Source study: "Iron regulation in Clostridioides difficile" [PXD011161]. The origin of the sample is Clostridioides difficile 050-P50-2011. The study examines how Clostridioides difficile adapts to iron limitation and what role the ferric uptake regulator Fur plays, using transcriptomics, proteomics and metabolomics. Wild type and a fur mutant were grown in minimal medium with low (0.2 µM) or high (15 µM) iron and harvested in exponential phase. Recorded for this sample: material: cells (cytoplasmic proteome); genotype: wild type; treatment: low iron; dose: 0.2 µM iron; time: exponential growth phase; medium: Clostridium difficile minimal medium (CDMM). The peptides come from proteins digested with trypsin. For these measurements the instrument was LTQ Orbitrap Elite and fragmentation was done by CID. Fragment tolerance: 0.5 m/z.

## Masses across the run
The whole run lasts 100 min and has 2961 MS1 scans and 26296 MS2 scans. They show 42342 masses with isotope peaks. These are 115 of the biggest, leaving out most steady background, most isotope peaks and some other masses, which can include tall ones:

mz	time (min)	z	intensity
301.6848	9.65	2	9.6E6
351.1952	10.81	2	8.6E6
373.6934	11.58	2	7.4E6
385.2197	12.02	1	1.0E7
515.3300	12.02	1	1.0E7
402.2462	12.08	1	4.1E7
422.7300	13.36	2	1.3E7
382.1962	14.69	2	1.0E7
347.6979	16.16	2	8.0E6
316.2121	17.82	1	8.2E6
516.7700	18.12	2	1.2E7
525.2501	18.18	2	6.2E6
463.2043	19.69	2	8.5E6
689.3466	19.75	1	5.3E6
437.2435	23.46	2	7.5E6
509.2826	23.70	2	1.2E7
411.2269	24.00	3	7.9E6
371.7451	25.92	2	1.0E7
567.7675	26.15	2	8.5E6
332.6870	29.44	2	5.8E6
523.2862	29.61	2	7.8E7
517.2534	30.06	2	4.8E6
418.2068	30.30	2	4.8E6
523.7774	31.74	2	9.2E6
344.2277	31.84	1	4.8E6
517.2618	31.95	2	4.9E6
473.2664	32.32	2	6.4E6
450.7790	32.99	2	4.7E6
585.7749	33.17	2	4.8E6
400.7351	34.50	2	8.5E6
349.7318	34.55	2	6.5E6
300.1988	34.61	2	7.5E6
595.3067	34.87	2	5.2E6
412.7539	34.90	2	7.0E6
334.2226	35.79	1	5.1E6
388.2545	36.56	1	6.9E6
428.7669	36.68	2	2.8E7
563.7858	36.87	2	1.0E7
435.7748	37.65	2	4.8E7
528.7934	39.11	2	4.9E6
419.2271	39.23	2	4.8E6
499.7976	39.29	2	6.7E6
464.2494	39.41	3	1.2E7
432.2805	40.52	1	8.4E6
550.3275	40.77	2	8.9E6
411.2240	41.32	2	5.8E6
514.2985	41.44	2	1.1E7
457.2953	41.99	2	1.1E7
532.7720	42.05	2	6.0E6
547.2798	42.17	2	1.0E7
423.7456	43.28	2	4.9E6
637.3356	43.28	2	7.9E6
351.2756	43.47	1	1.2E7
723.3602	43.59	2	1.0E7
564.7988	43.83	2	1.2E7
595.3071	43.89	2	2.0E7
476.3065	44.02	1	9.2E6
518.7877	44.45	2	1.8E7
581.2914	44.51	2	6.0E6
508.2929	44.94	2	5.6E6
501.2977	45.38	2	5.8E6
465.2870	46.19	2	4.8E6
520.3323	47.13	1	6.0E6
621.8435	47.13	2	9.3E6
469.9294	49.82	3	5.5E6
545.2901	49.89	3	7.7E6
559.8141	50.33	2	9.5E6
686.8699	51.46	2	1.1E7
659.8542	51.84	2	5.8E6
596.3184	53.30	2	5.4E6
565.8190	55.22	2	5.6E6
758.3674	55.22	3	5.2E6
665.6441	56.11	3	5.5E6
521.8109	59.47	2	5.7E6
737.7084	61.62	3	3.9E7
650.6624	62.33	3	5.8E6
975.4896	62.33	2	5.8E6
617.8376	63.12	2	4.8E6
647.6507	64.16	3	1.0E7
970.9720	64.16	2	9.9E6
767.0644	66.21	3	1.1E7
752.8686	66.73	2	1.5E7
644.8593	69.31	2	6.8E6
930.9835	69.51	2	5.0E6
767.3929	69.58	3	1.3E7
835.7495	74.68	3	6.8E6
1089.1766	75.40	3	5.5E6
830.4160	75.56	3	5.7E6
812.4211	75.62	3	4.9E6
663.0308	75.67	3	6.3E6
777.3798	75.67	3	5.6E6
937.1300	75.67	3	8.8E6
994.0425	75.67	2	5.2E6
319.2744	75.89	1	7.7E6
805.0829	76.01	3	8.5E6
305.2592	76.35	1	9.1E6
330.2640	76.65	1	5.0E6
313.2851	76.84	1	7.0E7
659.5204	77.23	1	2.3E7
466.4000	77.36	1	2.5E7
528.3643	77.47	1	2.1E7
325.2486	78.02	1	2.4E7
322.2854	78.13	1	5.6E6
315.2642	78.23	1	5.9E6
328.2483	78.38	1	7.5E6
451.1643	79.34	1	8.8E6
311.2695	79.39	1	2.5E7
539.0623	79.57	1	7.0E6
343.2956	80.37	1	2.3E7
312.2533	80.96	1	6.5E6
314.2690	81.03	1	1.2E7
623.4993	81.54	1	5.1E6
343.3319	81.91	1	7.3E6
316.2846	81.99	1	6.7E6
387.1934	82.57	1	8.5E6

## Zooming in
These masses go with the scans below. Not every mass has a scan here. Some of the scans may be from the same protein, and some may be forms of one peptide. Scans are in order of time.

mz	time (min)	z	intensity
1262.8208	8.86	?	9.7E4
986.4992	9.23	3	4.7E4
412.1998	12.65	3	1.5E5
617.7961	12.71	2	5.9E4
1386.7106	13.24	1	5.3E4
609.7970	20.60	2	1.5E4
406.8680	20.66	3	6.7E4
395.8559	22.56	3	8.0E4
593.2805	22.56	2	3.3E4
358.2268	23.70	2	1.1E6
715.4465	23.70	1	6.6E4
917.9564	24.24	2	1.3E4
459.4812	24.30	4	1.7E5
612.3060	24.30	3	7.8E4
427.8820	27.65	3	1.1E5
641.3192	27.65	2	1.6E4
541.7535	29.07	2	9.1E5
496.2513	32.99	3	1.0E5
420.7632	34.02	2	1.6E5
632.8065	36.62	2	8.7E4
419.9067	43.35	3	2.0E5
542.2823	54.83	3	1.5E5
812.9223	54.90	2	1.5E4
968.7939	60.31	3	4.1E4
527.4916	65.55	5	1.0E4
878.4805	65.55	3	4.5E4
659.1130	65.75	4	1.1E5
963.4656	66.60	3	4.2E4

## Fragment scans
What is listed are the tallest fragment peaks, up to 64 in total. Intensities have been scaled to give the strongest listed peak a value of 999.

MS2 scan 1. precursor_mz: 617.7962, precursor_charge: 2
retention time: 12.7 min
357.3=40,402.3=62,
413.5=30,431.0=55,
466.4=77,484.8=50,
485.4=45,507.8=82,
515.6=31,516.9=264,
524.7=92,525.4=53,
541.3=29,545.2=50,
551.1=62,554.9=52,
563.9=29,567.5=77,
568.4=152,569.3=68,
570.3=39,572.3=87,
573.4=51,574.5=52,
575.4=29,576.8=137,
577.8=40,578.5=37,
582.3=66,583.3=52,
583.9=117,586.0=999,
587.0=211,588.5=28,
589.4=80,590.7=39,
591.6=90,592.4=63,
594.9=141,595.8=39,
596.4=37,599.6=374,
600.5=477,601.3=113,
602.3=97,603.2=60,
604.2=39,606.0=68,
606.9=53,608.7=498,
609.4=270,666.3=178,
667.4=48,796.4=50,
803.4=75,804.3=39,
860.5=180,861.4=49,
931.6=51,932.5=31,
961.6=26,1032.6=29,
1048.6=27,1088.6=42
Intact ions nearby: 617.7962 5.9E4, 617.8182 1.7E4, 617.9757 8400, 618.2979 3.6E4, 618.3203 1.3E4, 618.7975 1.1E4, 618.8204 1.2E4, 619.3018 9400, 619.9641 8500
Peak labels:
| m/z | ion |
|---|---|
| 609.4 | y(5) |
| 666.3 | y(6) +G |
| 803.4 | y(7) +H |
| 402.3 | y(7) 2+ |
| 860.5 | y(8) +G |
| 931.6 | y(9) +A |
| 1032.6 | y(10) +T |
| 516.9 | y(10) 2+ |
| 569.3 | b(6) |
| 507.8 | y(10)-H2O 2+ |
| 541.3 | a(6) |
| 608.7 | parent-H2O 2+ |
| 667.4 | y(6) isotope |
| 804.3 | y(7) isotope |
| 861.4 | y(8) isotope |
| 932.5 | y(9) isotope |
Interpretation: TTTAGHGSM(ox)SLR (confidence 99%)

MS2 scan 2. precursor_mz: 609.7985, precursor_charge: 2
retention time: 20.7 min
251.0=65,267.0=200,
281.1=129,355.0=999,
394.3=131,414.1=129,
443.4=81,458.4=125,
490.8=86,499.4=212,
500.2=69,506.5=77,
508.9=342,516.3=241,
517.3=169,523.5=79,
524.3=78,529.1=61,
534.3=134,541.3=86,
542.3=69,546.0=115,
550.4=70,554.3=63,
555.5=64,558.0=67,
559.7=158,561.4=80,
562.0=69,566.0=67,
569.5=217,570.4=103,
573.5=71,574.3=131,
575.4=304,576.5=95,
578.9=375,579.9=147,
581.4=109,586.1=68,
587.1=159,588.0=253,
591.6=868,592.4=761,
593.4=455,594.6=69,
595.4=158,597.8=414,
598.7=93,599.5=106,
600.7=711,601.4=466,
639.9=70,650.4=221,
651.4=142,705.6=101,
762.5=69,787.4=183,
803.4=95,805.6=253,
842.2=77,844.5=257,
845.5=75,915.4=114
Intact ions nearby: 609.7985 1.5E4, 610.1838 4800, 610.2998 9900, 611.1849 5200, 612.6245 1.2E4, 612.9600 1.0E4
Against scan 1, this peptide measures about 16.00 Da lighter. Shifted by that mass, divided by the ion's charge: that scan's y(6) to 650.4, y(7) to 787.4, y(7) 2+ to 394.3, y(9) to 915.4, y(10) 2+ to 508.9.
Peak labels:
| m/z | ion |
|---|---|
| 506.5 | y(4) |
| 650.4 | y(6) +GS |
| 787.4 | y(7) +H |
| 394.3 | y(7) 2+ |
| 915.4 | y(9) +AG |
| 458.4 | y(9) 2+ |
| 508.9 | y(10) 2+ +T |
| 541.3 | a(6) |
| 844.5 | y(8) or b(9) |
| 600.7 | parent-H2O 2+ |
Interpretation: TTTAGHGSMSLR (confidence 99%)

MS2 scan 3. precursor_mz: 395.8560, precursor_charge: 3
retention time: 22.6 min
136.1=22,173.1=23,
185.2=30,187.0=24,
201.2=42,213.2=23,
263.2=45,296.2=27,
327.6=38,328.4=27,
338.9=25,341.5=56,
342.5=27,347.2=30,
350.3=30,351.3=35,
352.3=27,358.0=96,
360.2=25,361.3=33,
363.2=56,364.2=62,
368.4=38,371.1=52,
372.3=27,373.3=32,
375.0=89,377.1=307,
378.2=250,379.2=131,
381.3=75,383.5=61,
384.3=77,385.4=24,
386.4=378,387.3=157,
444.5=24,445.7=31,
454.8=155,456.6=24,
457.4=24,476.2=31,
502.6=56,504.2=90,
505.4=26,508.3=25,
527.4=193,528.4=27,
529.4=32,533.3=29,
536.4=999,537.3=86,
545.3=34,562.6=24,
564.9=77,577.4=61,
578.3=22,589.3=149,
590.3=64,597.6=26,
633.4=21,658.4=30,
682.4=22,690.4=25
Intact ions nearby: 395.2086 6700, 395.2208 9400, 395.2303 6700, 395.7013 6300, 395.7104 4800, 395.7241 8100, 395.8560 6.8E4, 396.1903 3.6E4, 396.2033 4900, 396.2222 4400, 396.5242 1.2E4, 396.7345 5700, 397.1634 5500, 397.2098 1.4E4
Peak labels:
| m/z | ion |
|---|---|
| 375.0 | y(3) +NNK |
| 504.2 | y(4) +E |
| 633.4 | y(5) +E |
| 536.4 | y(8) 2+ +YKF |
| 377.1 | y(9) 3+ +G |
| 682.4 | b(6) |
| 527.4 | y(8)-H2O 2+ |
| 358.0 | y(8) 3+ or y(3)-NH3 |
| 136.1 | imm Y |
| 505.4 | y(4) isotope |
Interpretation: GGYKFEENNK (confidence 99%)

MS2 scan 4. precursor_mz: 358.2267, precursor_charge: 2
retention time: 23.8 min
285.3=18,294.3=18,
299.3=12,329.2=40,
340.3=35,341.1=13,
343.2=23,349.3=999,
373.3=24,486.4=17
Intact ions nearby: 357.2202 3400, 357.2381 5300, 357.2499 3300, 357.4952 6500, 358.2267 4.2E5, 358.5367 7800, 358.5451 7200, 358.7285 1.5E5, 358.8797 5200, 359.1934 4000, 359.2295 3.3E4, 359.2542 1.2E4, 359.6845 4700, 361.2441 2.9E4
Peak labels:
| m/z | ion |
|---|---|
| 373.3 | y(3) +VVR |
| 343.2 | b(4) |
| 349.3 | parent-H2O 2+ |
Interpretation: AGTLVVR (confidence 98%)

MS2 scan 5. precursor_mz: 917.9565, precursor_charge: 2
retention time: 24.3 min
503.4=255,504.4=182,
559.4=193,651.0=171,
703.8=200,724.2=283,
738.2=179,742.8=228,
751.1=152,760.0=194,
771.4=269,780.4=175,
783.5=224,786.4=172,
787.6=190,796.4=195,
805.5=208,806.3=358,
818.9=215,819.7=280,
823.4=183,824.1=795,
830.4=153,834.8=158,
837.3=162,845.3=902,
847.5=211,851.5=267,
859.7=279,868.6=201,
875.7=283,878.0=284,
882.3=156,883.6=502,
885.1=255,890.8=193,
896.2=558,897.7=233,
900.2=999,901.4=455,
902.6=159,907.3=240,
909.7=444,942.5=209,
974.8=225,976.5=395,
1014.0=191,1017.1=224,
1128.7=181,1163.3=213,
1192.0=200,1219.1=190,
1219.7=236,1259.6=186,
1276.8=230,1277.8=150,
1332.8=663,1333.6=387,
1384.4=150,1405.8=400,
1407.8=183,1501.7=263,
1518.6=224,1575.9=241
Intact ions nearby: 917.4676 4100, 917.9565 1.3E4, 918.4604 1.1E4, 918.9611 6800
Peak labels:
| m/z | ion |
|---|---|
| 503.4 | y(4) |
| 875.7 | y(7) +KED |
| 976.5 | y(8) +T |
| 1219.7 | y(10) +NE |
| 1276.8 | y(11) +G |
| 1405.8 | y(12) +E |
| 824.1 | y(14) 2+ +KL |
| 559.4 | b(5) |
| 859.7 | b(8) +GNE |
| 1332.8 | b(12) |
| 845.3 | b(15) 2+ +LEN |
| 942.5 | b(9)-H2O |
| 1277.8 | y(11) isotope |
| 1333.6 | b(12) isotope |
Interpretation: TSKLEGNETKEDLENK (confidence 99%)

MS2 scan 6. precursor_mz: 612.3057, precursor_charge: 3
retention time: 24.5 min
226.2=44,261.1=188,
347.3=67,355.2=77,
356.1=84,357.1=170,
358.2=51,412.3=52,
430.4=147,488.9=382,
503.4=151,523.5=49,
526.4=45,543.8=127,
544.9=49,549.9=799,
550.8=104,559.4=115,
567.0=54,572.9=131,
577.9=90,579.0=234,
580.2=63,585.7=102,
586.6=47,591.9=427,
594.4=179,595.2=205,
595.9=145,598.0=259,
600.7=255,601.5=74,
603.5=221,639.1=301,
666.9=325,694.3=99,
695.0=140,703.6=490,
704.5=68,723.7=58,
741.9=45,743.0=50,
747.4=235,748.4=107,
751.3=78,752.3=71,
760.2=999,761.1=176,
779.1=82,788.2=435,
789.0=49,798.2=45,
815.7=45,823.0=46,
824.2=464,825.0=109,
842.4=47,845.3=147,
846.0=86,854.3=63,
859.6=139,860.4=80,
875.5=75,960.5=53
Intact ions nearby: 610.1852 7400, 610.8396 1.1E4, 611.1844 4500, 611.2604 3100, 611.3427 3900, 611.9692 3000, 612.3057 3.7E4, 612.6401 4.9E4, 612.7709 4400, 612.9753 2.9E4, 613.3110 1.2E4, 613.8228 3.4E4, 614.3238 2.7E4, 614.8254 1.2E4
The same neutral mass as scan 5, in a different charge state and at about the same time. Shared peaks include that scan's b(5), b(8), b(15) 2+, y(4), y(7) and y(14) 2+.
Peak labels:
| m/z | ion |
|---|---|
| 261.1 | y(2) +NK |
| 503.4 | y(4) +LE |
| 747.4 | y(6) +ED |
| 875.5 | y(7) +K |
| 488.9 | y(8) 2+ +T |
| 639.1 | y(11) 2+ +GNE |
| 703.6 | y(12) 2+ +E |
| 760.2 | y(13) 2+ +L |
| 824.2 | y(14) 2+ +K |
| 549.9 | y(14) 3+ |
| 579.0 | y(15) 3+ +S |
| 559.4 | b(5) |
| 859.6 | b(8) +GNE |
| 960.5 | b(9) +T |
| 666.9 | b(12) 2+ +KED |
| 788.2 | b(14) 2+ +LE |
| 845.3 | b(15) 2+ +N |
| 412.3 | b(4)-H2O |
| 779.1 | b(14)-H2O 2+ |
| 430.4 | b(4) or b(8) 2+ |
| 748.4 | y(6) isotope |
| 860.4 | b(8) isotope |
Interpretation: TSKLEGNETKEDLENK (confidence 99%)

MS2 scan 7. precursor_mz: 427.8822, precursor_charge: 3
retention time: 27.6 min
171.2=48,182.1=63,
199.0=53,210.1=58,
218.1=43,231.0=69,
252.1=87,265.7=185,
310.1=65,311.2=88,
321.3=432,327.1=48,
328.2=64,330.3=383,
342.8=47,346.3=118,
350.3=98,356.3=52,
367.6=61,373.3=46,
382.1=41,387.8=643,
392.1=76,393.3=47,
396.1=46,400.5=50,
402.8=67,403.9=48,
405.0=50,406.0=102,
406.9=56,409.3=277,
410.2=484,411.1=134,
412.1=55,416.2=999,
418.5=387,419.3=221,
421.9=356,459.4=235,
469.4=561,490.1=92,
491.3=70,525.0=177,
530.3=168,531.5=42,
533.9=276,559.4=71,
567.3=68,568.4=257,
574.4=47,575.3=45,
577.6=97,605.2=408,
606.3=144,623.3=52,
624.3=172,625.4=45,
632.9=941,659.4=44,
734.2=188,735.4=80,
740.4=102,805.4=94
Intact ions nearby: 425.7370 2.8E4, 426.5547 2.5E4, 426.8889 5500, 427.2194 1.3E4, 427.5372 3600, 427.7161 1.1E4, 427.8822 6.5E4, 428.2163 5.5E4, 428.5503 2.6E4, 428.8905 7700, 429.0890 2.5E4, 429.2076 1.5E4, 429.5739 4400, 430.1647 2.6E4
Peak labels:
| m/z | ion |
|---|---|
| 218.1 | y(2) +AK |
| 346.3 | y(3) +K |
| 459.4 | y(4) +I |
| 530.3 | y(5) +A |
| 265.7 | y(5) 2+ |
| 659.4 | y(6) +E |
| 330.3 | y(6) 2+ |
| 387.8 | y(7) 2+ +D |
| 469.4 | y(8) 2+ +Y |
| 533.9 | y(9) 2+ +E |
| 577.6 | y(10) 2+ +S |
| 623.3 | b(5) |
| 327.1 | b(3)-H2O |
| 490.1 | b(4)-H2O |
| 734.2 | b(6)-H2O |
| 805.4 | b(7)-H2O |
| 568.4 | b(10) 2+ or y(10)-H2O 2+ |
| 421.9 | parent-H2O 3+ |
| 531.5 | y(5) isotope |
| 735.4 | b(6)-H2O isotope |
Interpretation: QSEYDEAIKAK (confidence 99%)

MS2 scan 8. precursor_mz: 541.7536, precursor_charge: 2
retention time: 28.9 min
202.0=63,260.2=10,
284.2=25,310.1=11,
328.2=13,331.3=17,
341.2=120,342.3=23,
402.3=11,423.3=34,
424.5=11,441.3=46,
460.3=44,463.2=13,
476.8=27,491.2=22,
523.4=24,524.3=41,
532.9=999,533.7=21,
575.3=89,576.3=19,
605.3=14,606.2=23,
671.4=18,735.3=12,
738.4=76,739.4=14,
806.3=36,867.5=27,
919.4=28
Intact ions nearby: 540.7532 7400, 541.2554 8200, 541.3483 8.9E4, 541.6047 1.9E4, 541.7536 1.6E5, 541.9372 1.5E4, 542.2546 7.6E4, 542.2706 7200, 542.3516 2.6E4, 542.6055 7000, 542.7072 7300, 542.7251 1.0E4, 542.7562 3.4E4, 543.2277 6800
Relative to scan 7, the neutral mass is about 199.13 Da lighter. Shifted by that mass: that scan's y(4) to 260.2 (y(2) here), y(5) to 331.3 (y(3) here), y(6) to 460.3 (y(4) here).
Peak labels:
| m/z | ion |
|---|---|
| 260.2 | y(2) +IK |
| 331.3 | y(3) +A |
| 460.3 | y(4) +E |
| 575.3 | y(5) +D |
| 738.4 | y(6) +Y |
| 867.5 | y(7) +E |
| 328.2 | b(3)-NH3 |
| 491.2 | b(4)-NH3 |
| 605.3 | b(5)-H2O |
| 606.2 | b(5)-NH3 |
| 735.3 | b(6)-NH3 |
| 806.3 | b(7)-NH3 |
| 919.4 | b(8)-NH3 |
| 532.9 | parent-H2O 2+ |
| 576.3 | y(5) isotope |
| 739.4 | y(6) isotope |
Interpretation: QSEYDEAIK (confidence 99%)

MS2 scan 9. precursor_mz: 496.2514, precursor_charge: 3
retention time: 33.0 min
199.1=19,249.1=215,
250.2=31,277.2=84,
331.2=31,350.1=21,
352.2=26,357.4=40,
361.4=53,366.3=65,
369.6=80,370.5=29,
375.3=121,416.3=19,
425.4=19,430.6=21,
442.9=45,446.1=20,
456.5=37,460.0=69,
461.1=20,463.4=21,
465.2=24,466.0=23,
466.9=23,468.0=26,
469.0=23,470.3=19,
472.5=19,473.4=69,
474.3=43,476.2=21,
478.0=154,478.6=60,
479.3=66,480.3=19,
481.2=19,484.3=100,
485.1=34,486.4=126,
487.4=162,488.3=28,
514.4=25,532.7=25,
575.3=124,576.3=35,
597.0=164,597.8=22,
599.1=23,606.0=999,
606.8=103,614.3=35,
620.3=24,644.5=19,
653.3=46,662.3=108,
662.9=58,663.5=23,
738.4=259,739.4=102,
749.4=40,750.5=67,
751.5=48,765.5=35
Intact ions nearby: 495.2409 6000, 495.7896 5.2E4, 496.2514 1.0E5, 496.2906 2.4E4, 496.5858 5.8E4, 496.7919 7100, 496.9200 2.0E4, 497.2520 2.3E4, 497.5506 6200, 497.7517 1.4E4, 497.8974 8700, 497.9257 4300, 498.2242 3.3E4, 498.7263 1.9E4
Against scan 8, the neutral mass is about 404.24 Da heavier. Shared peaks include scan 8's y(3), y(5) and y(6).
Peak labels:
| m/z | ion |
|---|---|
| 331.2 | y(3) +AIK |
| 575.3 | y(5) +DE |
| 738.4 | y(6) +Y |
| 478.0 | y(8) 2+ +SE |
| 606.0 | y(10) 2+ +KQ |
| 277.2 | b(2) +YI |
| 620.3 | b(5) +KQS |
| 749.4 | b(6) +E |
| 375.3 | b(6) 2+ |
| 597.0 | y(10)-H2O 2+ |
| 249.1 | a(2) |
| 576.3 | y(5) isotope |
| 739.4 | y(6) isotope |
Interpretation: YIKQSEYDEAIK (confidence 99%)

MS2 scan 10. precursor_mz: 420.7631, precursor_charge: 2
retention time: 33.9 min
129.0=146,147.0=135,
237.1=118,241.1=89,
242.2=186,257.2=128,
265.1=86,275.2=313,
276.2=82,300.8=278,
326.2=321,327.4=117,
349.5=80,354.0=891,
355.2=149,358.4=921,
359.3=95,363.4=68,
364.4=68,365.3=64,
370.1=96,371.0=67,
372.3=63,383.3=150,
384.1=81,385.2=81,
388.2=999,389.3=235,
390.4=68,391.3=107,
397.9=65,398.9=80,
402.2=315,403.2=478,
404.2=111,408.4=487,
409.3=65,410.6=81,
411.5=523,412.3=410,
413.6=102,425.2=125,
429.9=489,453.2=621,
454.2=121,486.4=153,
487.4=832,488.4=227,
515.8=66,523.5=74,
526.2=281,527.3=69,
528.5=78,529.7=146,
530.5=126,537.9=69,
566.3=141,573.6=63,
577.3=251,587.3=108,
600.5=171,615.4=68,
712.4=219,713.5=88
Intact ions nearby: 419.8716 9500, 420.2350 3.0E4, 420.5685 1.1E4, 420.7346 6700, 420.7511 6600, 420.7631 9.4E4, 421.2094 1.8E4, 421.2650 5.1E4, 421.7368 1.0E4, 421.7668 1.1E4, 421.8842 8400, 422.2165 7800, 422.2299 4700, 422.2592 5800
Peak labels:
| m/z | ion |
|---|---|
| 147.0 | y(1) +K |
| 275.2 | y(2) +K |
| 388.2 | y(3) +L |
| 487.4 | y(4) +V |
| 600.5 | y(5) +I |
| 300.8 | y(5) 2+ |
| 241.1 | b(2) +(pyro)-QE |
| 354.0 | b(3) +I |
| 453.2 | b(4) +V |
| 566.3 | b(5) +L |
| 129.0 | y(1)-H2O |
| 257.2 | y(2)-H2O |
| 712.4 | y(6)-NH3 |
| 326.2 | a(3) |
| 425.2 | a(4) |
| 411.5 | parent-H2O 2+ |
| 355.2 | b(3) isotope |
| 389.3 | y(3) isotope |
| 454.2 | b(4) isotope |
| 488.4 | y(4) isotope |
| 713.5 | y(6)-NH3 isotope |
Interpretation: (pyro)-QEIVLKK (confidence 95%)

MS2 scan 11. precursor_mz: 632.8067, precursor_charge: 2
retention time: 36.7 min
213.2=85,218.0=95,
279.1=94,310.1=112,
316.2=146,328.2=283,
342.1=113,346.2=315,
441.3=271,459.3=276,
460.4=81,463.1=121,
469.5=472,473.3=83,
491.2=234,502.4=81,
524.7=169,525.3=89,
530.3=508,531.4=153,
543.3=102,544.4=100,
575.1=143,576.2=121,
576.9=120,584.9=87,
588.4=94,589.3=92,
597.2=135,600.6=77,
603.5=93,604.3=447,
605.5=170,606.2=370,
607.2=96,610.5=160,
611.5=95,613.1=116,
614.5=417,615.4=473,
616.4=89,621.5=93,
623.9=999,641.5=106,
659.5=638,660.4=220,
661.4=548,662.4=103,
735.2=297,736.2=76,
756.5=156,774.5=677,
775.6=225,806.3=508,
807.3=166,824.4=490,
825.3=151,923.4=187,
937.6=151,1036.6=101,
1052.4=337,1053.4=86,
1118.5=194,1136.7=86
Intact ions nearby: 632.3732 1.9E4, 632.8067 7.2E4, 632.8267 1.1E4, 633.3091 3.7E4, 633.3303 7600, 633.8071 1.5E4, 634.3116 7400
Relative to scan 7, this peptide measures about 17.03 Da lighter. The peaks in common include that scan's y(2), y(3), y(4), y(5), y(6) and y(8) 2+. Shifted by that mass: scan 7's b(5) to 606.2.
Peak labels:
| m/z | ion |
|---|---|
| 218.0 | y(2) +AK |
| 346.2 | y(3) +K |
| 459.3 | y(4) +I |
| 530.3 | y(5) +A |
| 659.5 | y(6) +E |
| 774.5 | y(7) +D |
| 937.6 | y(8) +Y |
| 469.5 | y(8) 2+ |
| 328.2 | b(3) +(pyro)-QSE |
| 491.2 | b(4) +Y |
| 606.2 | b(5) +D |
| 735.2 | b(6) +E |
| 806.3 | b(7) +A |
| 1118.5 | b(10) +IKA |
| 441.3 | y(4)-H2O |
| 310.1 | b(3)-H2O |
| 473.3 | b(4)-H2O |
| 463.1 | a(4) |
| 623.9 | parent-H2O 2+ |
| 460.4 | y(4) isotope |
| 531.4 | y(5) isotope |
| 607.2 | b(5) isotope |
| 660.4 | y(6) isotope |
| 736.2 | b(6) isotope |
| 775.6 | y(7) isotope |
| 807.3 | b(7) isotope |
Interpretation: (pyro)-QSEYDEAIKAK (confidence 99%)

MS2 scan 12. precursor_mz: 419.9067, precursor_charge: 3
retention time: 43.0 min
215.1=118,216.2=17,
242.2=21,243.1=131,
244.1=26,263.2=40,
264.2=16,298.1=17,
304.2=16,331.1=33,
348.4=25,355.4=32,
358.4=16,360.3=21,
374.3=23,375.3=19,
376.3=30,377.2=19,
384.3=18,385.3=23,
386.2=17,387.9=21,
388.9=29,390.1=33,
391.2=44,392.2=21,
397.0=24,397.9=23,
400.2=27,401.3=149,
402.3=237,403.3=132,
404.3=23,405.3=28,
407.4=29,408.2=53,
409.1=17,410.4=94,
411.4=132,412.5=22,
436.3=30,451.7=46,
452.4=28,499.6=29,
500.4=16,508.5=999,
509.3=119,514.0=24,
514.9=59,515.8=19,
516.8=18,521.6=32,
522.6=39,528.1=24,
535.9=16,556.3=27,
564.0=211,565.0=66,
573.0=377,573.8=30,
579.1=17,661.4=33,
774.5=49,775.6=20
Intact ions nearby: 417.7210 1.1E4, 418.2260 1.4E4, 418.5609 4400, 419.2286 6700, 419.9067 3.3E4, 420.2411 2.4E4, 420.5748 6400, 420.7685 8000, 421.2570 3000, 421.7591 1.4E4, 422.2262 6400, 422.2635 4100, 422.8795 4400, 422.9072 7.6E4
Peak labels:
| m/z | ion |
|---|---|
| 436.3 | y(4) |
| 661.4 | y(6) +PQ |
| 774.5 | y(7) +L |
| 387.9 | y(7) 2+ |
| 451.7 | y(8) 2+ +K |
| 508.5 | y(9) 2+ +I |
| 573.0 | y(10) 2+ +E |
| 243.1 | b(2) +IE |
| 215.1 | a(2) |
| 564.0 | y(10)-H2O 2+ or y(5) |
| 775.6 | y(7) isotope |
Interpretation: IEIKLPQSSDK (confidence 99%)

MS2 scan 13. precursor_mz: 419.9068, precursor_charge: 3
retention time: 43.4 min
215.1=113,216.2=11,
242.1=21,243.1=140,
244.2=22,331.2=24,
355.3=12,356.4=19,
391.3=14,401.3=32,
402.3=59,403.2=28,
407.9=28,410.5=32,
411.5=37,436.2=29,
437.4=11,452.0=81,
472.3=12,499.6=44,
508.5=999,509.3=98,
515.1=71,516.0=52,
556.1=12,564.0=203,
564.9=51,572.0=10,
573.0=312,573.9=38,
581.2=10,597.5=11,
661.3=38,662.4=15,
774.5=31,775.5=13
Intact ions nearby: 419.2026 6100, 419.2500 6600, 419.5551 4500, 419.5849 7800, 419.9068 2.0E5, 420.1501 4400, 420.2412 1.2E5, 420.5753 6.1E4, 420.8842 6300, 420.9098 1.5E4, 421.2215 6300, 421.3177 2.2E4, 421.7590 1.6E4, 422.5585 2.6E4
The same precursor as scan 12 and at about the same time. The peaks in common include that scan's b(2), y(4), y(6), y(7), y(8) 2+, y(9) 2+ and y(10) 2+.
Peak labels:
| m/z | ion |
|---|---|
| 436.2 | y(4) |
| 661.3 | y(6) +PQ |
| 774.5 | y(7) +L |
| 452.0 | y(8) 2+ +K |
| 508.5 | y(9) 2+ +I |
| 573.0 | y(10) 2+ +E |
| 243.1 | b(2) +IE |
| 564.0 | y(10)-H2O 2+ |
| 215.1 | a(2) |
| 437.4 | y(4) isotope |
| 662.4 | y(6) isotope |
| 775.5 | y(7) isotope |
Interpretation: IEIKLPQSSDK (confidence 99%)

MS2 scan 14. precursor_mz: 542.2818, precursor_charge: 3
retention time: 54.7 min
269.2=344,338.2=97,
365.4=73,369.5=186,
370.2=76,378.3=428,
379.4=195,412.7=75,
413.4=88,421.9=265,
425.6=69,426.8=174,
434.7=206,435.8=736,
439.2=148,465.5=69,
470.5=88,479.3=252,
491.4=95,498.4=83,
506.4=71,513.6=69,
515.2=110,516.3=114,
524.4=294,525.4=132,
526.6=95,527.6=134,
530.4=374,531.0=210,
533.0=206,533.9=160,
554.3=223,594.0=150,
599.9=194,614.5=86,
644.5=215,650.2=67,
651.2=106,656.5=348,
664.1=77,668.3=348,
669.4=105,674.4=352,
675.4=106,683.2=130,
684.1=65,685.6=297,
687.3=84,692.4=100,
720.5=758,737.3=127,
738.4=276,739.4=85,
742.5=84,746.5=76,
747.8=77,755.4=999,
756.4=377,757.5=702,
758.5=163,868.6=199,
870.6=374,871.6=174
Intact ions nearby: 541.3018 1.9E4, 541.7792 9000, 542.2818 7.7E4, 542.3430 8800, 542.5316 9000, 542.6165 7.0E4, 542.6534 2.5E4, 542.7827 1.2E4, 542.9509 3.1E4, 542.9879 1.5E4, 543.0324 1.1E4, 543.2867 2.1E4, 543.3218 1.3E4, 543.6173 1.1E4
Peak labels:
| m/z | ion |
|---|---|
| 338.2 | y(2) +YR |
| 439.2 | y(3) +T |
| 554.3 | y(4) +D |
| 668.3 | y(5) +N |
| 755.4 | y(6) +S |
| 378.3 | y(6) 2+ |
| 868.6 | y(7) +I |
| 434.7 | y(7) 2+ |
| 491.4 | y(8) 2+ +L |
| 692.4 | y(11) 2+ +SWE |
| 757.5 | b(6) |
| 870.6 | b(7) +I |
| 435.8 | b(7) 2+ |
| 479.3 | b(8) 2+ +S |
| 594.0 | b(10) 2+ +ND |
| 738.4 | y(6)-NH3 |
| 470.5 | b(8)-H2O 2+ |
| 644.5 | b(5) or b(11) 2+ |
| 669.4 | y(5) isotope |
| 739.4 | y(6)-NH3 isotope |
| 758.5 | b(6) isotope |
| 871.6 | b(7) isotope |
Interpretation: IKSWELISNDTYR (confidence 99%)

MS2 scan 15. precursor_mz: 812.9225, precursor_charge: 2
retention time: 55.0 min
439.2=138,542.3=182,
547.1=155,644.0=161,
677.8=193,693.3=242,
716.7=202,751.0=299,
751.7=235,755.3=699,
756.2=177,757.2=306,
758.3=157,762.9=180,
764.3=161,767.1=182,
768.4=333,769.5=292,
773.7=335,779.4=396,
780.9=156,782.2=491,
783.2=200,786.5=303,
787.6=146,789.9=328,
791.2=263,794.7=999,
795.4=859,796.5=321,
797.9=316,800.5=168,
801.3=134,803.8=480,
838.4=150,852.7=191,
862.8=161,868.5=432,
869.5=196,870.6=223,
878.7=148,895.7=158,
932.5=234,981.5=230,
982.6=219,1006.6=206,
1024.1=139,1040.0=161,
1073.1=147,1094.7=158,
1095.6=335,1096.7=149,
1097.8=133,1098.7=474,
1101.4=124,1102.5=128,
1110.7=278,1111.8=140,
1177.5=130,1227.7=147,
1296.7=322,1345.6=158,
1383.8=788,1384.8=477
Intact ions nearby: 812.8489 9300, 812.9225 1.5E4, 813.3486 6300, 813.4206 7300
Same neutral mass as scan 14, at another charge and at about the same time. Shared peaks include that scan's b(7), y(3), y(6) and y(7).
Peak labels:
| m/z | ion |
|---|---|
| 439.2 | y(3) +TYR |
| 755.3 | y(6) +SND |
| 868.5 | y(7) +I |
| 981.5 | y(8) +L |
| 1110.7 | y(9) +E |
| 1296.7 | y(10) +W |
| 1383.8 | y(11) +S |
| 870.6 | b(7) |
| 852.7 | b(7)-H2O |
| 803.8 | parent-H2O 2+ |
| 756.2 | y(6) isotope |
| 869.5 | y(7) isotope |
| 1111.8 | y(9) isotope |
| 1384.8 | y(11) isotope |
Interpretation: IKSWELISNDTYR (confidence 99%)

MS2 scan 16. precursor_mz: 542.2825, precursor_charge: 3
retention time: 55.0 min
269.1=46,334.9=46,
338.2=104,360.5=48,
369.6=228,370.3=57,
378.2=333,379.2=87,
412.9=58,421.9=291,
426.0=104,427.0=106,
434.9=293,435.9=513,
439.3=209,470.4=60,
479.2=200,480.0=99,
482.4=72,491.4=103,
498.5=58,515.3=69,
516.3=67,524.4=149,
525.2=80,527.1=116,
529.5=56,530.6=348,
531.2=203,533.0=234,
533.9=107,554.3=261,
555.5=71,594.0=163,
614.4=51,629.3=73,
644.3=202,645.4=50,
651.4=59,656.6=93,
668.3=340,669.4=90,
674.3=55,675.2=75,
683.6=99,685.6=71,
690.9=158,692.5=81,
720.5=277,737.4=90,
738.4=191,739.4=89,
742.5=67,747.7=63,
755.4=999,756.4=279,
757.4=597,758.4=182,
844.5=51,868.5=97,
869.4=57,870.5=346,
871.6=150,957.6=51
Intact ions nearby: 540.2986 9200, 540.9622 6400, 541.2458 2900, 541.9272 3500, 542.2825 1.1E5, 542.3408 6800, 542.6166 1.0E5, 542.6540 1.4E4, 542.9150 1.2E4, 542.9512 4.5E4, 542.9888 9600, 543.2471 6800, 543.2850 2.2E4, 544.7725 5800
Same precursor as scan 14 and at about the same time. Shared peaks include that scan's y(4), y(5), y(6), y(6) 2+, y(7), y(7) 2+, y(8) 2+ and y(11) 2+.
Peak labels:
| m/z | ion |
|---|---|
| 338.2 | y(2) +YR |
| 439.3 | y(3) +T |
| 554.3 | y(4) +D |
| 668.3 | y(5) +N |
| 755.4 | y(6) +S |
| 378.2 | y(6) 2+ |
| 868.5 | y(7) +I |
| 434.9 | y(7) 2+ |
| 491.4 | y(8) 2+ +L |
| 692.5 | y(11) 2+ +SWE |
| 515.3 | b(4) |
| 757.4 | b(6) +EL |
| 870.5 | b(7) +I |
| 435.9 | b(7) 2+ |
| 957.6 | b(8) +S |
| 479.2 | b(8) 2+ |
| 594.0 | b(10) 2+ +ND |
| 651.4 | y(5)-NH3 |
| 737.4 | y(6)-H2O |
| 738.4 | y(6)-NH3 |
| 427.0 | b(7)-H2O 2+ |
| 644.3 | b(5) or b(11) 2+ |
| 555.5 | y(4) isotope |
| 669.4 | y(5) isotope |
| 739.4 | y(6)-NH3 isotope |
| 758.4 | b(6) isotope |
| 869.4 | y(7) isotope |
| 871.6 | b(7) isotope |
Interpretation: IKSWELISNDTYR (confidence 99%)

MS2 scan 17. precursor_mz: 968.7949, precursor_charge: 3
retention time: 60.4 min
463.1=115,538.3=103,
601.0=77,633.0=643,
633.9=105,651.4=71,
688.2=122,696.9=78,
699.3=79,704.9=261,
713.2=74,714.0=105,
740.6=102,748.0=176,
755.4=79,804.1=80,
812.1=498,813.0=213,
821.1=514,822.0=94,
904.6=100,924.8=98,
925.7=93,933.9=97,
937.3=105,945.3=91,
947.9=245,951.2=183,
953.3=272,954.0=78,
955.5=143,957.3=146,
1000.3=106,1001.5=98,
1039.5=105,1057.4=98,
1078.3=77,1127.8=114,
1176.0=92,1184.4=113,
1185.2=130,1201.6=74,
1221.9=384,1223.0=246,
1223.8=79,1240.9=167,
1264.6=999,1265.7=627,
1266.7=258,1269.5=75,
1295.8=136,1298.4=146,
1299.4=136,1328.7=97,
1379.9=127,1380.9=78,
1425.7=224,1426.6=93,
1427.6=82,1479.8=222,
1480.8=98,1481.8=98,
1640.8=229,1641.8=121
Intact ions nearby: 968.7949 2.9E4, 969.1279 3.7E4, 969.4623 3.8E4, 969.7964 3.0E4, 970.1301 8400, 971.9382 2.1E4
Peak labels:
| m/z | ion |
|---|---|
| 538.3 | y(4) |
| 651.4 | y(5) +I |
| 1264.6 | y(11) |
| 633.0 | y(11) 2+ |
| 696.9 | y(12) 2+ +Q |
| 1479.8 | y(13) +S |
| 740.6 | y(13) 2+ |
| 953.3 | y(18) 2+ |
| 1221.9 | y(23) 2+ |
| 463.1 | b(4) |
| 1000.3 | b(9) |
| 1057.4 | b(10) +G |
| 1269.5 | b(12) +PD |
| 1425.7 | b(14) +GV |
| 713.2 | b(14) 2+ |
| 1640.8 | b(16) +SQ |
| 821.1 | b(16) 2+ |
| 933.9 | b(18) 2+ +PQ |
| 1078.3 | b(21) 2+ +AAM(ox) |
| 1127.8 | b(22) 2+ +V |
| 1184.4 | b(23) 2+ +I |
| 1240.9 | b(24) 2+ +L |
| 1298.4 | b(25) 2+ +D |
| 1379.9 | b(26) 2+ +Y |
| 748.0 | b(15)-H2O 2+ |
| 812.1 | b(16)-H2O 2+ |
| 924.8 | y(17) 2+ or b(18)-H2O 2+ |
| 1039.5 | y(9) or b(10)-H2O |
| 1265.7 | y(11) isotope |
| 1426.6 | b(14) isotope |
| 1480.8 | y(13) isotope |
| 1641.8 | b(16) isotope |
Interpretation: NSNFPGHM(ox)VGPDGVSQPQAAM(ox)VILDYK (confidence 99%)

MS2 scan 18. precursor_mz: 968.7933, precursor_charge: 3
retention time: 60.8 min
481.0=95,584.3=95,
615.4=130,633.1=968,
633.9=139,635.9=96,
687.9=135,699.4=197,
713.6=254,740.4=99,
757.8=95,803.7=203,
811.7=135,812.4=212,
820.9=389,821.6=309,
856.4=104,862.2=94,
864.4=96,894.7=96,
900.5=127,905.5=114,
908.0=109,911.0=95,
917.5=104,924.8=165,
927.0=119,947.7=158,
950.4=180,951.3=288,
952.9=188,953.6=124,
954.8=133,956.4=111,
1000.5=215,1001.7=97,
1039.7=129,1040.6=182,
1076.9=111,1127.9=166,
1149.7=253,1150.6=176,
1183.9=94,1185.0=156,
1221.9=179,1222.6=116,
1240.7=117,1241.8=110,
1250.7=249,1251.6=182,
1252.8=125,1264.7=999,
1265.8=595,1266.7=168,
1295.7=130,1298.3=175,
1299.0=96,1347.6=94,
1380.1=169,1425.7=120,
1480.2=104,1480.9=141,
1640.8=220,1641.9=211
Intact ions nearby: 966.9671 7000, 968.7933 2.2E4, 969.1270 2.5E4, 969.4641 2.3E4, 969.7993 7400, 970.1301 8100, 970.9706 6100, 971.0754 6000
Same precursor as scan 17 and at about the same time. The peaks in common include scan 17's b(24) 2+, b(25) 2+, b(26) 2+, y(11), y(11) 2+, y(13) 2+, y(18) 2+ and y(23) 2+.
Peak labels:
| m/z | ion |
|---|---|
| 1039.7 | y(9) |
| 1264.7 | y(11) +PQ |
| 633.1 | y(11) 2+ |
| 740.4 | y(13) 2+ +SQ |
| 952.9 | y(18) 2+ |
| 1221.9 | y(23) 2+ |
| 1000.5 | b(9) |
| 1425.7 | b(14) |
| 713.6 | b(14) 2+ |
| 1640.8 | b(16) +SQ |
| 820.9 | b(16) 2+ |
| 1127.9 | b(22) 2+ |
| 1240.7 | b(24) 2+ +IL |
| 1298.3 | b(25) 2+ +D |
| 1380.1 | b(26) 2+ +Y |
| 1149.7 | y(10)-H2O |
| 924.8 | y(17) 2+ or b(18)-H2O 2+ |
| 1001.7 | b(9) isotope |
| 1150.6 | y(10)-H2O isotope |
| 1265.8 | y(11) isotope |
| 1641.9 | b(16) isotope |
Interpretation: NSNFPGHM(ox)VGPDGVSQPQAAM(ox)VILDYK (confidence 90%)

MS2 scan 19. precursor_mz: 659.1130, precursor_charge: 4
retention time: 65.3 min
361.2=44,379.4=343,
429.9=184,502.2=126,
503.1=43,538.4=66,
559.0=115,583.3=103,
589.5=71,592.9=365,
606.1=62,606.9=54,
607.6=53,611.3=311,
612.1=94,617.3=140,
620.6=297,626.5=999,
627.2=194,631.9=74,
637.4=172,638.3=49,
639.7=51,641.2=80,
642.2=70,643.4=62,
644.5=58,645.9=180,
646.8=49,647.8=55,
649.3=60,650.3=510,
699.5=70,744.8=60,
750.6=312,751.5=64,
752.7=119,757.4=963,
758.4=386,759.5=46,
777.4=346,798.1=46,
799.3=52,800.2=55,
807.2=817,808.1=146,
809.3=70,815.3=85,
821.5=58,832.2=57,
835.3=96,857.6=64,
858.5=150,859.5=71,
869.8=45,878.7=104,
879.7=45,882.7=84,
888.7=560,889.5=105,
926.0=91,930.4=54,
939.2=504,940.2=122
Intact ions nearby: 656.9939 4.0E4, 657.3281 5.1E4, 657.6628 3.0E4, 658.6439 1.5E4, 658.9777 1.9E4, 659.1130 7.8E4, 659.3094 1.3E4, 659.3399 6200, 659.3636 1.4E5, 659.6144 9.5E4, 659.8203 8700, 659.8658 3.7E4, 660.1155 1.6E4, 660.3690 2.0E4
Peak labels:
| m/z | ion |
|---|---|
| 361.2 | y(3) +TLK |
| 589.5 | y(5) +ID |
| 757.4 | y(7) +PA |
| 379.4 | y(7) 2+ |
| 858.5 | y(8) +T |
| 429.9 | y(8) 2+ |
| 611.3 | y(17) 3+ |
| 649.3 | b(6) |
| 750.6 | b(15) 2+ |
| 807.2 | b(16) 2+ +I |
| 888.7 | b(17) 2+ +Y |
| 592.9 | b(17) 3+ |
| 939.2 | b(18) 2+ +T |
| 626.5 | b(18) 3+ |
| 758.4 | y(7) isotope |
| 859.5 | y(8) isotope |
Interpretation: ATNPHQPGSSIKPLAIYTPAIDTLK (confidence 90%)

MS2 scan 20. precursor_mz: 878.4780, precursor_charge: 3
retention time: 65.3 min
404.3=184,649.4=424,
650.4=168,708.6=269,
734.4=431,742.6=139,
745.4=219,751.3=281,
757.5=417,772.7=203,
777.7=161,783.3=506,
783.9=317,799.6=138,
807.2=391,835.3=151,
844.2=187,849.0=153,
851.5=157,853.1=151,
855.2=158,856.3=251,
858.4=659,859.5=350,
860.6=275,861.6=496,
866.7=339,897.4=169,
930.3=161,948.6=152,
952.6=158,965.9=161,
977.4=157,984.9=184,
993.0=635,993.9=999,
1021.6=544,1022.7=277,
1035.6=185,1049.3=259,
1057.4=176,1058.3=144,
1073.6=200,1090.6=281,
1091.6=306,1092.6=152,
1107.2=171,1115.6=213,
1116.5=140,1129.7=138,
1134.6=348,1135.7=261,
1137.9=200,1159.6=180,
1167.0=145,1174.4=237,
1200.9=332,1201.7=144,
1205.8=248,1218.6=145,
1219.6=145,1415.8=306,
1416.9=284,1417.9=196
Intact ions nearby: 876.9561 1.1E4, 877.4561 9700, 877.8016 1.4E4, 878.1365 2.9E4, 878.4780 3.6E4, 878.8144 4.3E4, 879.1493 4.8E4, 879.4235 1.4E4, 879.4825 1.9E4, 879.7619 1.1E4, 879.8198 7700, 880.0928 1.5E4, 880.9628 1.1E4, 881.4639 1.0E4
The same neutral mass as scan 19, in a different charge state and at about the same time. The peaks in common include that scan's b(6), b(16) 2+, y(7) and y(8).
Peak labels:
| m/z | ion |
|---|---|
| 757.5 | y(7) |
| 858.4 | y(8) +T |
| 1021.6 | y(9) +Y |
| 1134.6 | y(10) +I |
| 1205.8 | y(11) +A |
| 1415.8 | y(13) +PL |
| 708.6 | y(13) 2+ |
| 772.7 | y(14) 2+ +K |
| 993.0 | y(19) 2+ |
| 1057.4 | y(20) 2+ +Q |
| 1174.4 | y(22) 2+ +PH |
| 783.3 | y(22) 3+ |
| 855.2 | y(24) 3+ +TN |
| 649.4 | b(6) |
| 977.4 | b(10) |
| 1090.6 | b(11) +I |
| 1218.6 | b(12) +K |
| 807.2 | b(16) 2+ |
| 930.3 | b(18)-H2O 2+ |
| 650.4 | b(6) isotope |
| 859.5 | y(8) isotope |
| 1022.7 | y(9) isotope |
| 1135.7 | y(10) isotope |
| 1416.9 | y(13) isotope |
Interpretation: ATNPHQPGSSIKPLAIYTPAIDTLK (confidence 99%)

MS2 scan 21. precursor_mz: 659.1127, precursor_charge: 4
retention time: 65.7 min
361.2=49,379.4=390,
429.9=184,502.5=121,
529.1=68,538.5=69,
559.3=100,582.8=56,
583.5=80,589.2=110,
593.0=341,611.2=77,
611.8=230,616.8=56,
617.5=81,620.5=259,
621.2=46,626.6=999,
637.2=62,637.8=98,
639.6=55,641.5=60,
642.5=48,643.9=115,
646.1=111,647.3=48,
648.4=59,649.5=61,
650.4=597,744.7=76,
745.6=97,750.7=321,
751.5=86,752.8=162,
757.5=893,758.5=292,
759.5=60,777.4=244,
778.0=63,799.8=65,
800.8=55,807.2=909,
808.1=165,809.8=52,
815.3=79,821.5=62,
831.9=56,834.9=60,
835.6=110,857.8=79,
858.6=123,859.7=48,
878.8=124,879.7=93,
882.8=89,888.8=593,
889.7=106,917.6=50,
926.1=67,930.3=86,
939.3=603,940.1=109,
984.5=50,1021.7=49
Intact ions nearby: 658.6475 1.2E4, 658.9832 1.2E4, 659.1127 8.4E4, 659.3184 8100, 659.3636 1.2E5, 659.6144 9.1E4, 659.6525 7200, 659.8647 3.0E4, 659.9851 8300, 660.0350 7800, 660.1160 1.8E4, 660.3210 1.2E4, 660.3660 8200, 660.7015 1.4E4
Same precursor as scan 19 and at about the same time. Shared peaks include scan 19's b(18) 2+, b(18) 3+, y(3), y(5), y(7), y(7) 2+, y(8) and y(8) 2+.
Peak labels:
| m/z | ion |
|---|---|
| 361.2 | y(3) +TLK |
| 589.2 | y(5) +ID |
| 757.5 | y(7) +PA |
| 379.4 | y(7) 2+ |
| 858.6 | y(8) +T |
| 429.9 | y(8) 2+ |
| 1021.7 | y(9) +Y |
| 750.7 | b(15) 2+ |
| 807.2 | b(16) 2+ +I |
| 888.8 | b(17) 2+ +Y |
| 593.0 | b(17) 3+ |
| 939.3 | b(18) 2+ +T |
| 626.6 | b(18) 3+ |
| 930.3 | b(18)-H2O 2+ |
| 758.5 | y(7) isotope |
| 859.7 | y(8) isotope |
Interpretation: ATNPHQPGSSIKPLAIYTPAIDTLK (confidence 90%)

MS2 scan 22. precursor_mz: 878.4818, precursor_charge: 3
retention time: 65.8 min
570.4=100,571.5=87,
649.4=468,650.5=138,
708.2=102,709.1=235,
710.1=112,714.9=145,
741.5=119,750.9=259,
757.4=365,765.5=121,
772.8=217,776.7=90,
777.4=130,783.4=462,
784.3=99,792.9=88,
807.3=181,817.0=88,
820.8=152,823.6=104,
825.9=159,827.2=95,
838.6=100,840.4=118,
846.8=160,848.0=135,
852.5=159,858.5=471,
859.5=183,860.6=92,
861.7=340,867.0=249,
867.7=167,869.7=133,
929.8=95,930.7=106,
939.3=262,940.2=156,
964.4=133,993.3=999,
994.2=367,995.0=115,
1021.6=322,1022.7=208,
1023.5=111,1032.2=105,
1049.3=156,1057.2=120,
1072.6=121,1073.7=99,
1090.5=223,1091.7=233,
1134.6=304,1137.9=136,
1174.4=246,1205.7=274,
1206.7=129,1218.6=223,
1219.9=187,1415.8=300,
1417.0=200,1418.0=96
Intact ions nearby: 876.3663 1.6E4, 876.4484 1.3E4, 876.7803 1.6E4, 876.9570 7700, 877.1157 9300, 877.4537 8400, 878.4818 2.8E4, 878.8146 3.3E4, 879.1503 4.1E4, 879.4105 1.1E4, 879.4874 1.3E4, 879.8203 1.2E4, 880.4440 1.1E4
Same neutral mass as scan 19, in a different charge state and at about the same time. The peaks in common include that scan's b(6), b(18) 2+, y(7) and y(8).
Peak labels:
| m/z | ion |
|---|---|
| 757.4 | y(7) |
| 858.5 | y(8) +T |
| 1021.6 | y(9) +Y |
| 1134.6 | y(10) +I |
| 1205.7 | y(11) +A |
| 1415.8 | y(13) +PL |
| 772.8 | y(14) 2+ +K |
| 993.3 | y(19) 2+ |
| 1057.2 | y(20) 2+ +Q |
| 1174.4 | y(22) 2+ +PH |
| 783.4 | y(22) 3+ |
| 649.4 | b(6) |
| 1090.5 | b(11) |
| 1218.6 | b(12) +K |
| 714.9 | b(14) 2+ +PL |
| 939.3 | b(18) 2+ |
| 750.9 | b(15) 2+ or y(21) 3+ |
| 650.5 | b(6) isotope |
| 859.5 | y(8) isotope |
| 1022.7 | y(9) isotope |
| 1206.7 | y(11) isotope |
| 1417.0 | y(13) isotope |
Interpretation: ATNPHQPGSSIKPLAIYTPAIDTLK (confidence 90%)

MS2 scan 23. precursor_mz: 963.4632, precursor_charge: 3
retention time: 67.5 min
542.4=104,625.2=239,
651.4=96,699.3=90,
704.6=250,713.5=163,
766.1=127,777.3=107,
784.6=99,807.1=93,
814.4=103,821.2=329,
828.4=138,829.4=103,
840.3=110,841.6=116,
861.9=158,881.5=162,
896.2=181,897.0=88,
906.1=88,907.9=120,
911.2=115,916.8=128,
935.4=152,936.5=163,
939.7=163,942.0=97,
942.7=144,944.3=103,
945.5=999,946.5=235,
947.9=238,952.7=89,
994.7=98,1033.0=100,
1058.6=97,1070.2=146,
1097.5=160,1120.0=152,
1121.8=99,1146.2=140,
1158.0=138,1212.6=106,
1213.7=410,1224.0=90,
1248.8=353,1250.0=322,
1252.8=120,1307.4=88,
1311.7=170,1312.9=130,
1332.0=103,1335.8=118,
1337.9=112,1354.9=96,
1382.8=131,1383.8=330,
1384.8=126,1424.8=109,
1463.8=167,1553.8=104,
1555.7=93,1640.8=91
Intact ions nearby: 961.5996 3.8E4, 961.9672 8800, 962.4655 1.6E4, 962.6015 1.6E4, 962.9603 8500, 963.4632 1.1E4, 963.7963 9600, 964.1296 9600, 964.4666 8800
Compared with scan 18, this peptide measures about 15.99 Da lighter. Shared peaks include that scan's b(14) 2+, b(16) and b(16) 2+. Moved by the same mass, divided by the ion's charge: that scan's y(11) to 1248.8, y(23) 2+ to 1213.7.
Peak labels:
| m/z | ion |
|---|---|
| 651.4 | y(5) |
| 881.5 | y(7) +MV |
| 952.7 | y(8) +A |
| 1248.8 | y(11) +PQA |
| 1463.8 | y(13) +SQ |
| 916.8 | y(17) 2+ |
| 994.7 | y(19) 2+ +VG |
| 1213.7 | y(23) 2+ |
| 713.5 | b(14) 2+ |
| 1640.8 | b(16) +SQ |
| 821.2 | b(16) 2+ |
| 1070.2 | b(21) 2+ |
| 1250.0 | y(11) isotope |
Interpretation: NSNFPGHM(ox)VGPDGVSQPQAAMVILDYK (confidence 90%)

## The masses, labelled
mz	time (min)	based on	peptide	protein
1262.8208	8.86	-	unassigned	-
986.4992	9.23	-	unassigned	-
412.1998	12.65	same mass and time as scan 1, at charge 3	TTTAGHGSM(ox)SLR	Penicillin-binding protein 1A (A0A069A6Z7)
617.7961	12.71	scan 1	TTTAGHGSM(ox)SLR	Penicillin-binding protein 1A (A0A069A6Z7)
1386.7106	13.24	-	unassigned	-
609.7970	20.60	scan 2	TTTAGHGSMSLR	Penicillin-binding protein 1A (A0A069A6Z7)
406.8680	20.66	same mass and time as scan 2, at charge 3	TTTAGHGSMSLR	Penicillin-binding protein 1A (A0A069A6Z7)
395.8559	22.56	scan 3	GGYKFEENNK	Penicillin-binding protein 1A (A0A069A6Z7)
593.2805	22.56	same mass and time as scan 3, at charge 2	GGYKFEENNK	Penicillin-binding protein 1A (A0A069A6Z7)
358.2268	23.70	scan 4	AGTLVVR	Penicillin-binding protein 1A (A0A069A6Z7)
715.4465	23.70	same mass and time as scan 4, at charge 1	AGTLVVR	Penicillin-binding protein 1A (A0A069A6Z7)
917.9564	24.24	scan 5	TSKLEGNETKEDLENK	Penicillin-binding protein 1A (A0A069A6Z7)
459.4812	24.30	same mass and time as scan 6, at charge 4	TSKLEGNETKEDLENK	Penicillin-binding protein 1A (A0A069A6Z7)
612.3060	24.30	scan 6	TSKLEGNETKEDLENK	Penicillin-binding protein 1A (A0A069A6Z7)
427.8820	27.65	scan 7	QSEYDEAIKAK	Penicillin-binding protein 1A (A0A069A6Z7)
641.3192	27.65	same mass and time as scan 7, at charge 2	QSEYDEAIKAK	Penicillin-binding protein 1A (A0A069A6Z7)
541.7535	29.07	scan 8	QSEYDEAIK	Penicillin-binding protein 1A (A0A069A6Z7)
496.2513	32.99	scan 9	YIKQSEYDEAIK	Penicillin-binding protein 1A (A0A069A6Z7)
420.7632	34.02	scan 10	(pyro)-QEIVLKK	Penicillin-binding protein 1A (A0A069A6Z7)
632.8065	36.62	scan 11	(pyro)-QSEYDEAIKAK	Penicillin-binding protein 1A (A0A069A6Z7)
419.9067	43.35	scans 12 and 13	IEIKLPQSSDK	Penicillin-binding protein 1A (A0A069A6Z7)
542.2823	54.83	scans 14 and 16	IKSWELISNDTYR	Penicillin-binding protein 1A (A0A069A6Z7)
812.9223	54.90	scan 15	IKSWELISNDTYR	Penicillin-binding protein 1A (A0A069A6Z7)
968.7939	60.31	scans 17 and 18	NSNFPGHM(ox)VGPDGVSQPQAAM(ox)VILDYK	Penicillin-binding protein 1A (A0A069A6Z7)
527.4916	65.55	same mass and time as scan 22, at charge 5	ATNPHQPGSSIKPLAIYTPAIDTLK	Penicillin-binding protein 1A (A0A069A6Z7)
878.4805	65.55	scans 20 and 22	ATNPHQPGSSIKPLAIYTPAIDTLK	Penicillin-binding protein 1A (A0A069A6Z7)
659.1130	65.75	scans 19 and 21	ATNPHQPGSSIKPLAIYTPAIDTLK	Penicillin-binding protein 1A (A0A069A6Z7)
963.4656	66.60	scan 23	NSNFPGHM(ox)VGPDGVSQPQAAMVILDYK	Penicillin-binding protein 1A (A0A069A6Z7)

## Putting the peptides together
- Scans 1, 2, 3, 4, 5, 6, 7, 8, 9, 10, 11, 12, 13, 14, 15, 16, 17, 18, 19, 20, 21, 22 and 23: 12 peptides of Penicillin-binding protein 1A (BN1095_480013, A0A069A6Z7). These scans cover residues 263-278, 304-316, 320-326, 338-344, 350-374, 431-457, 479-503, 515-524 and 529-540 of its 897 residues.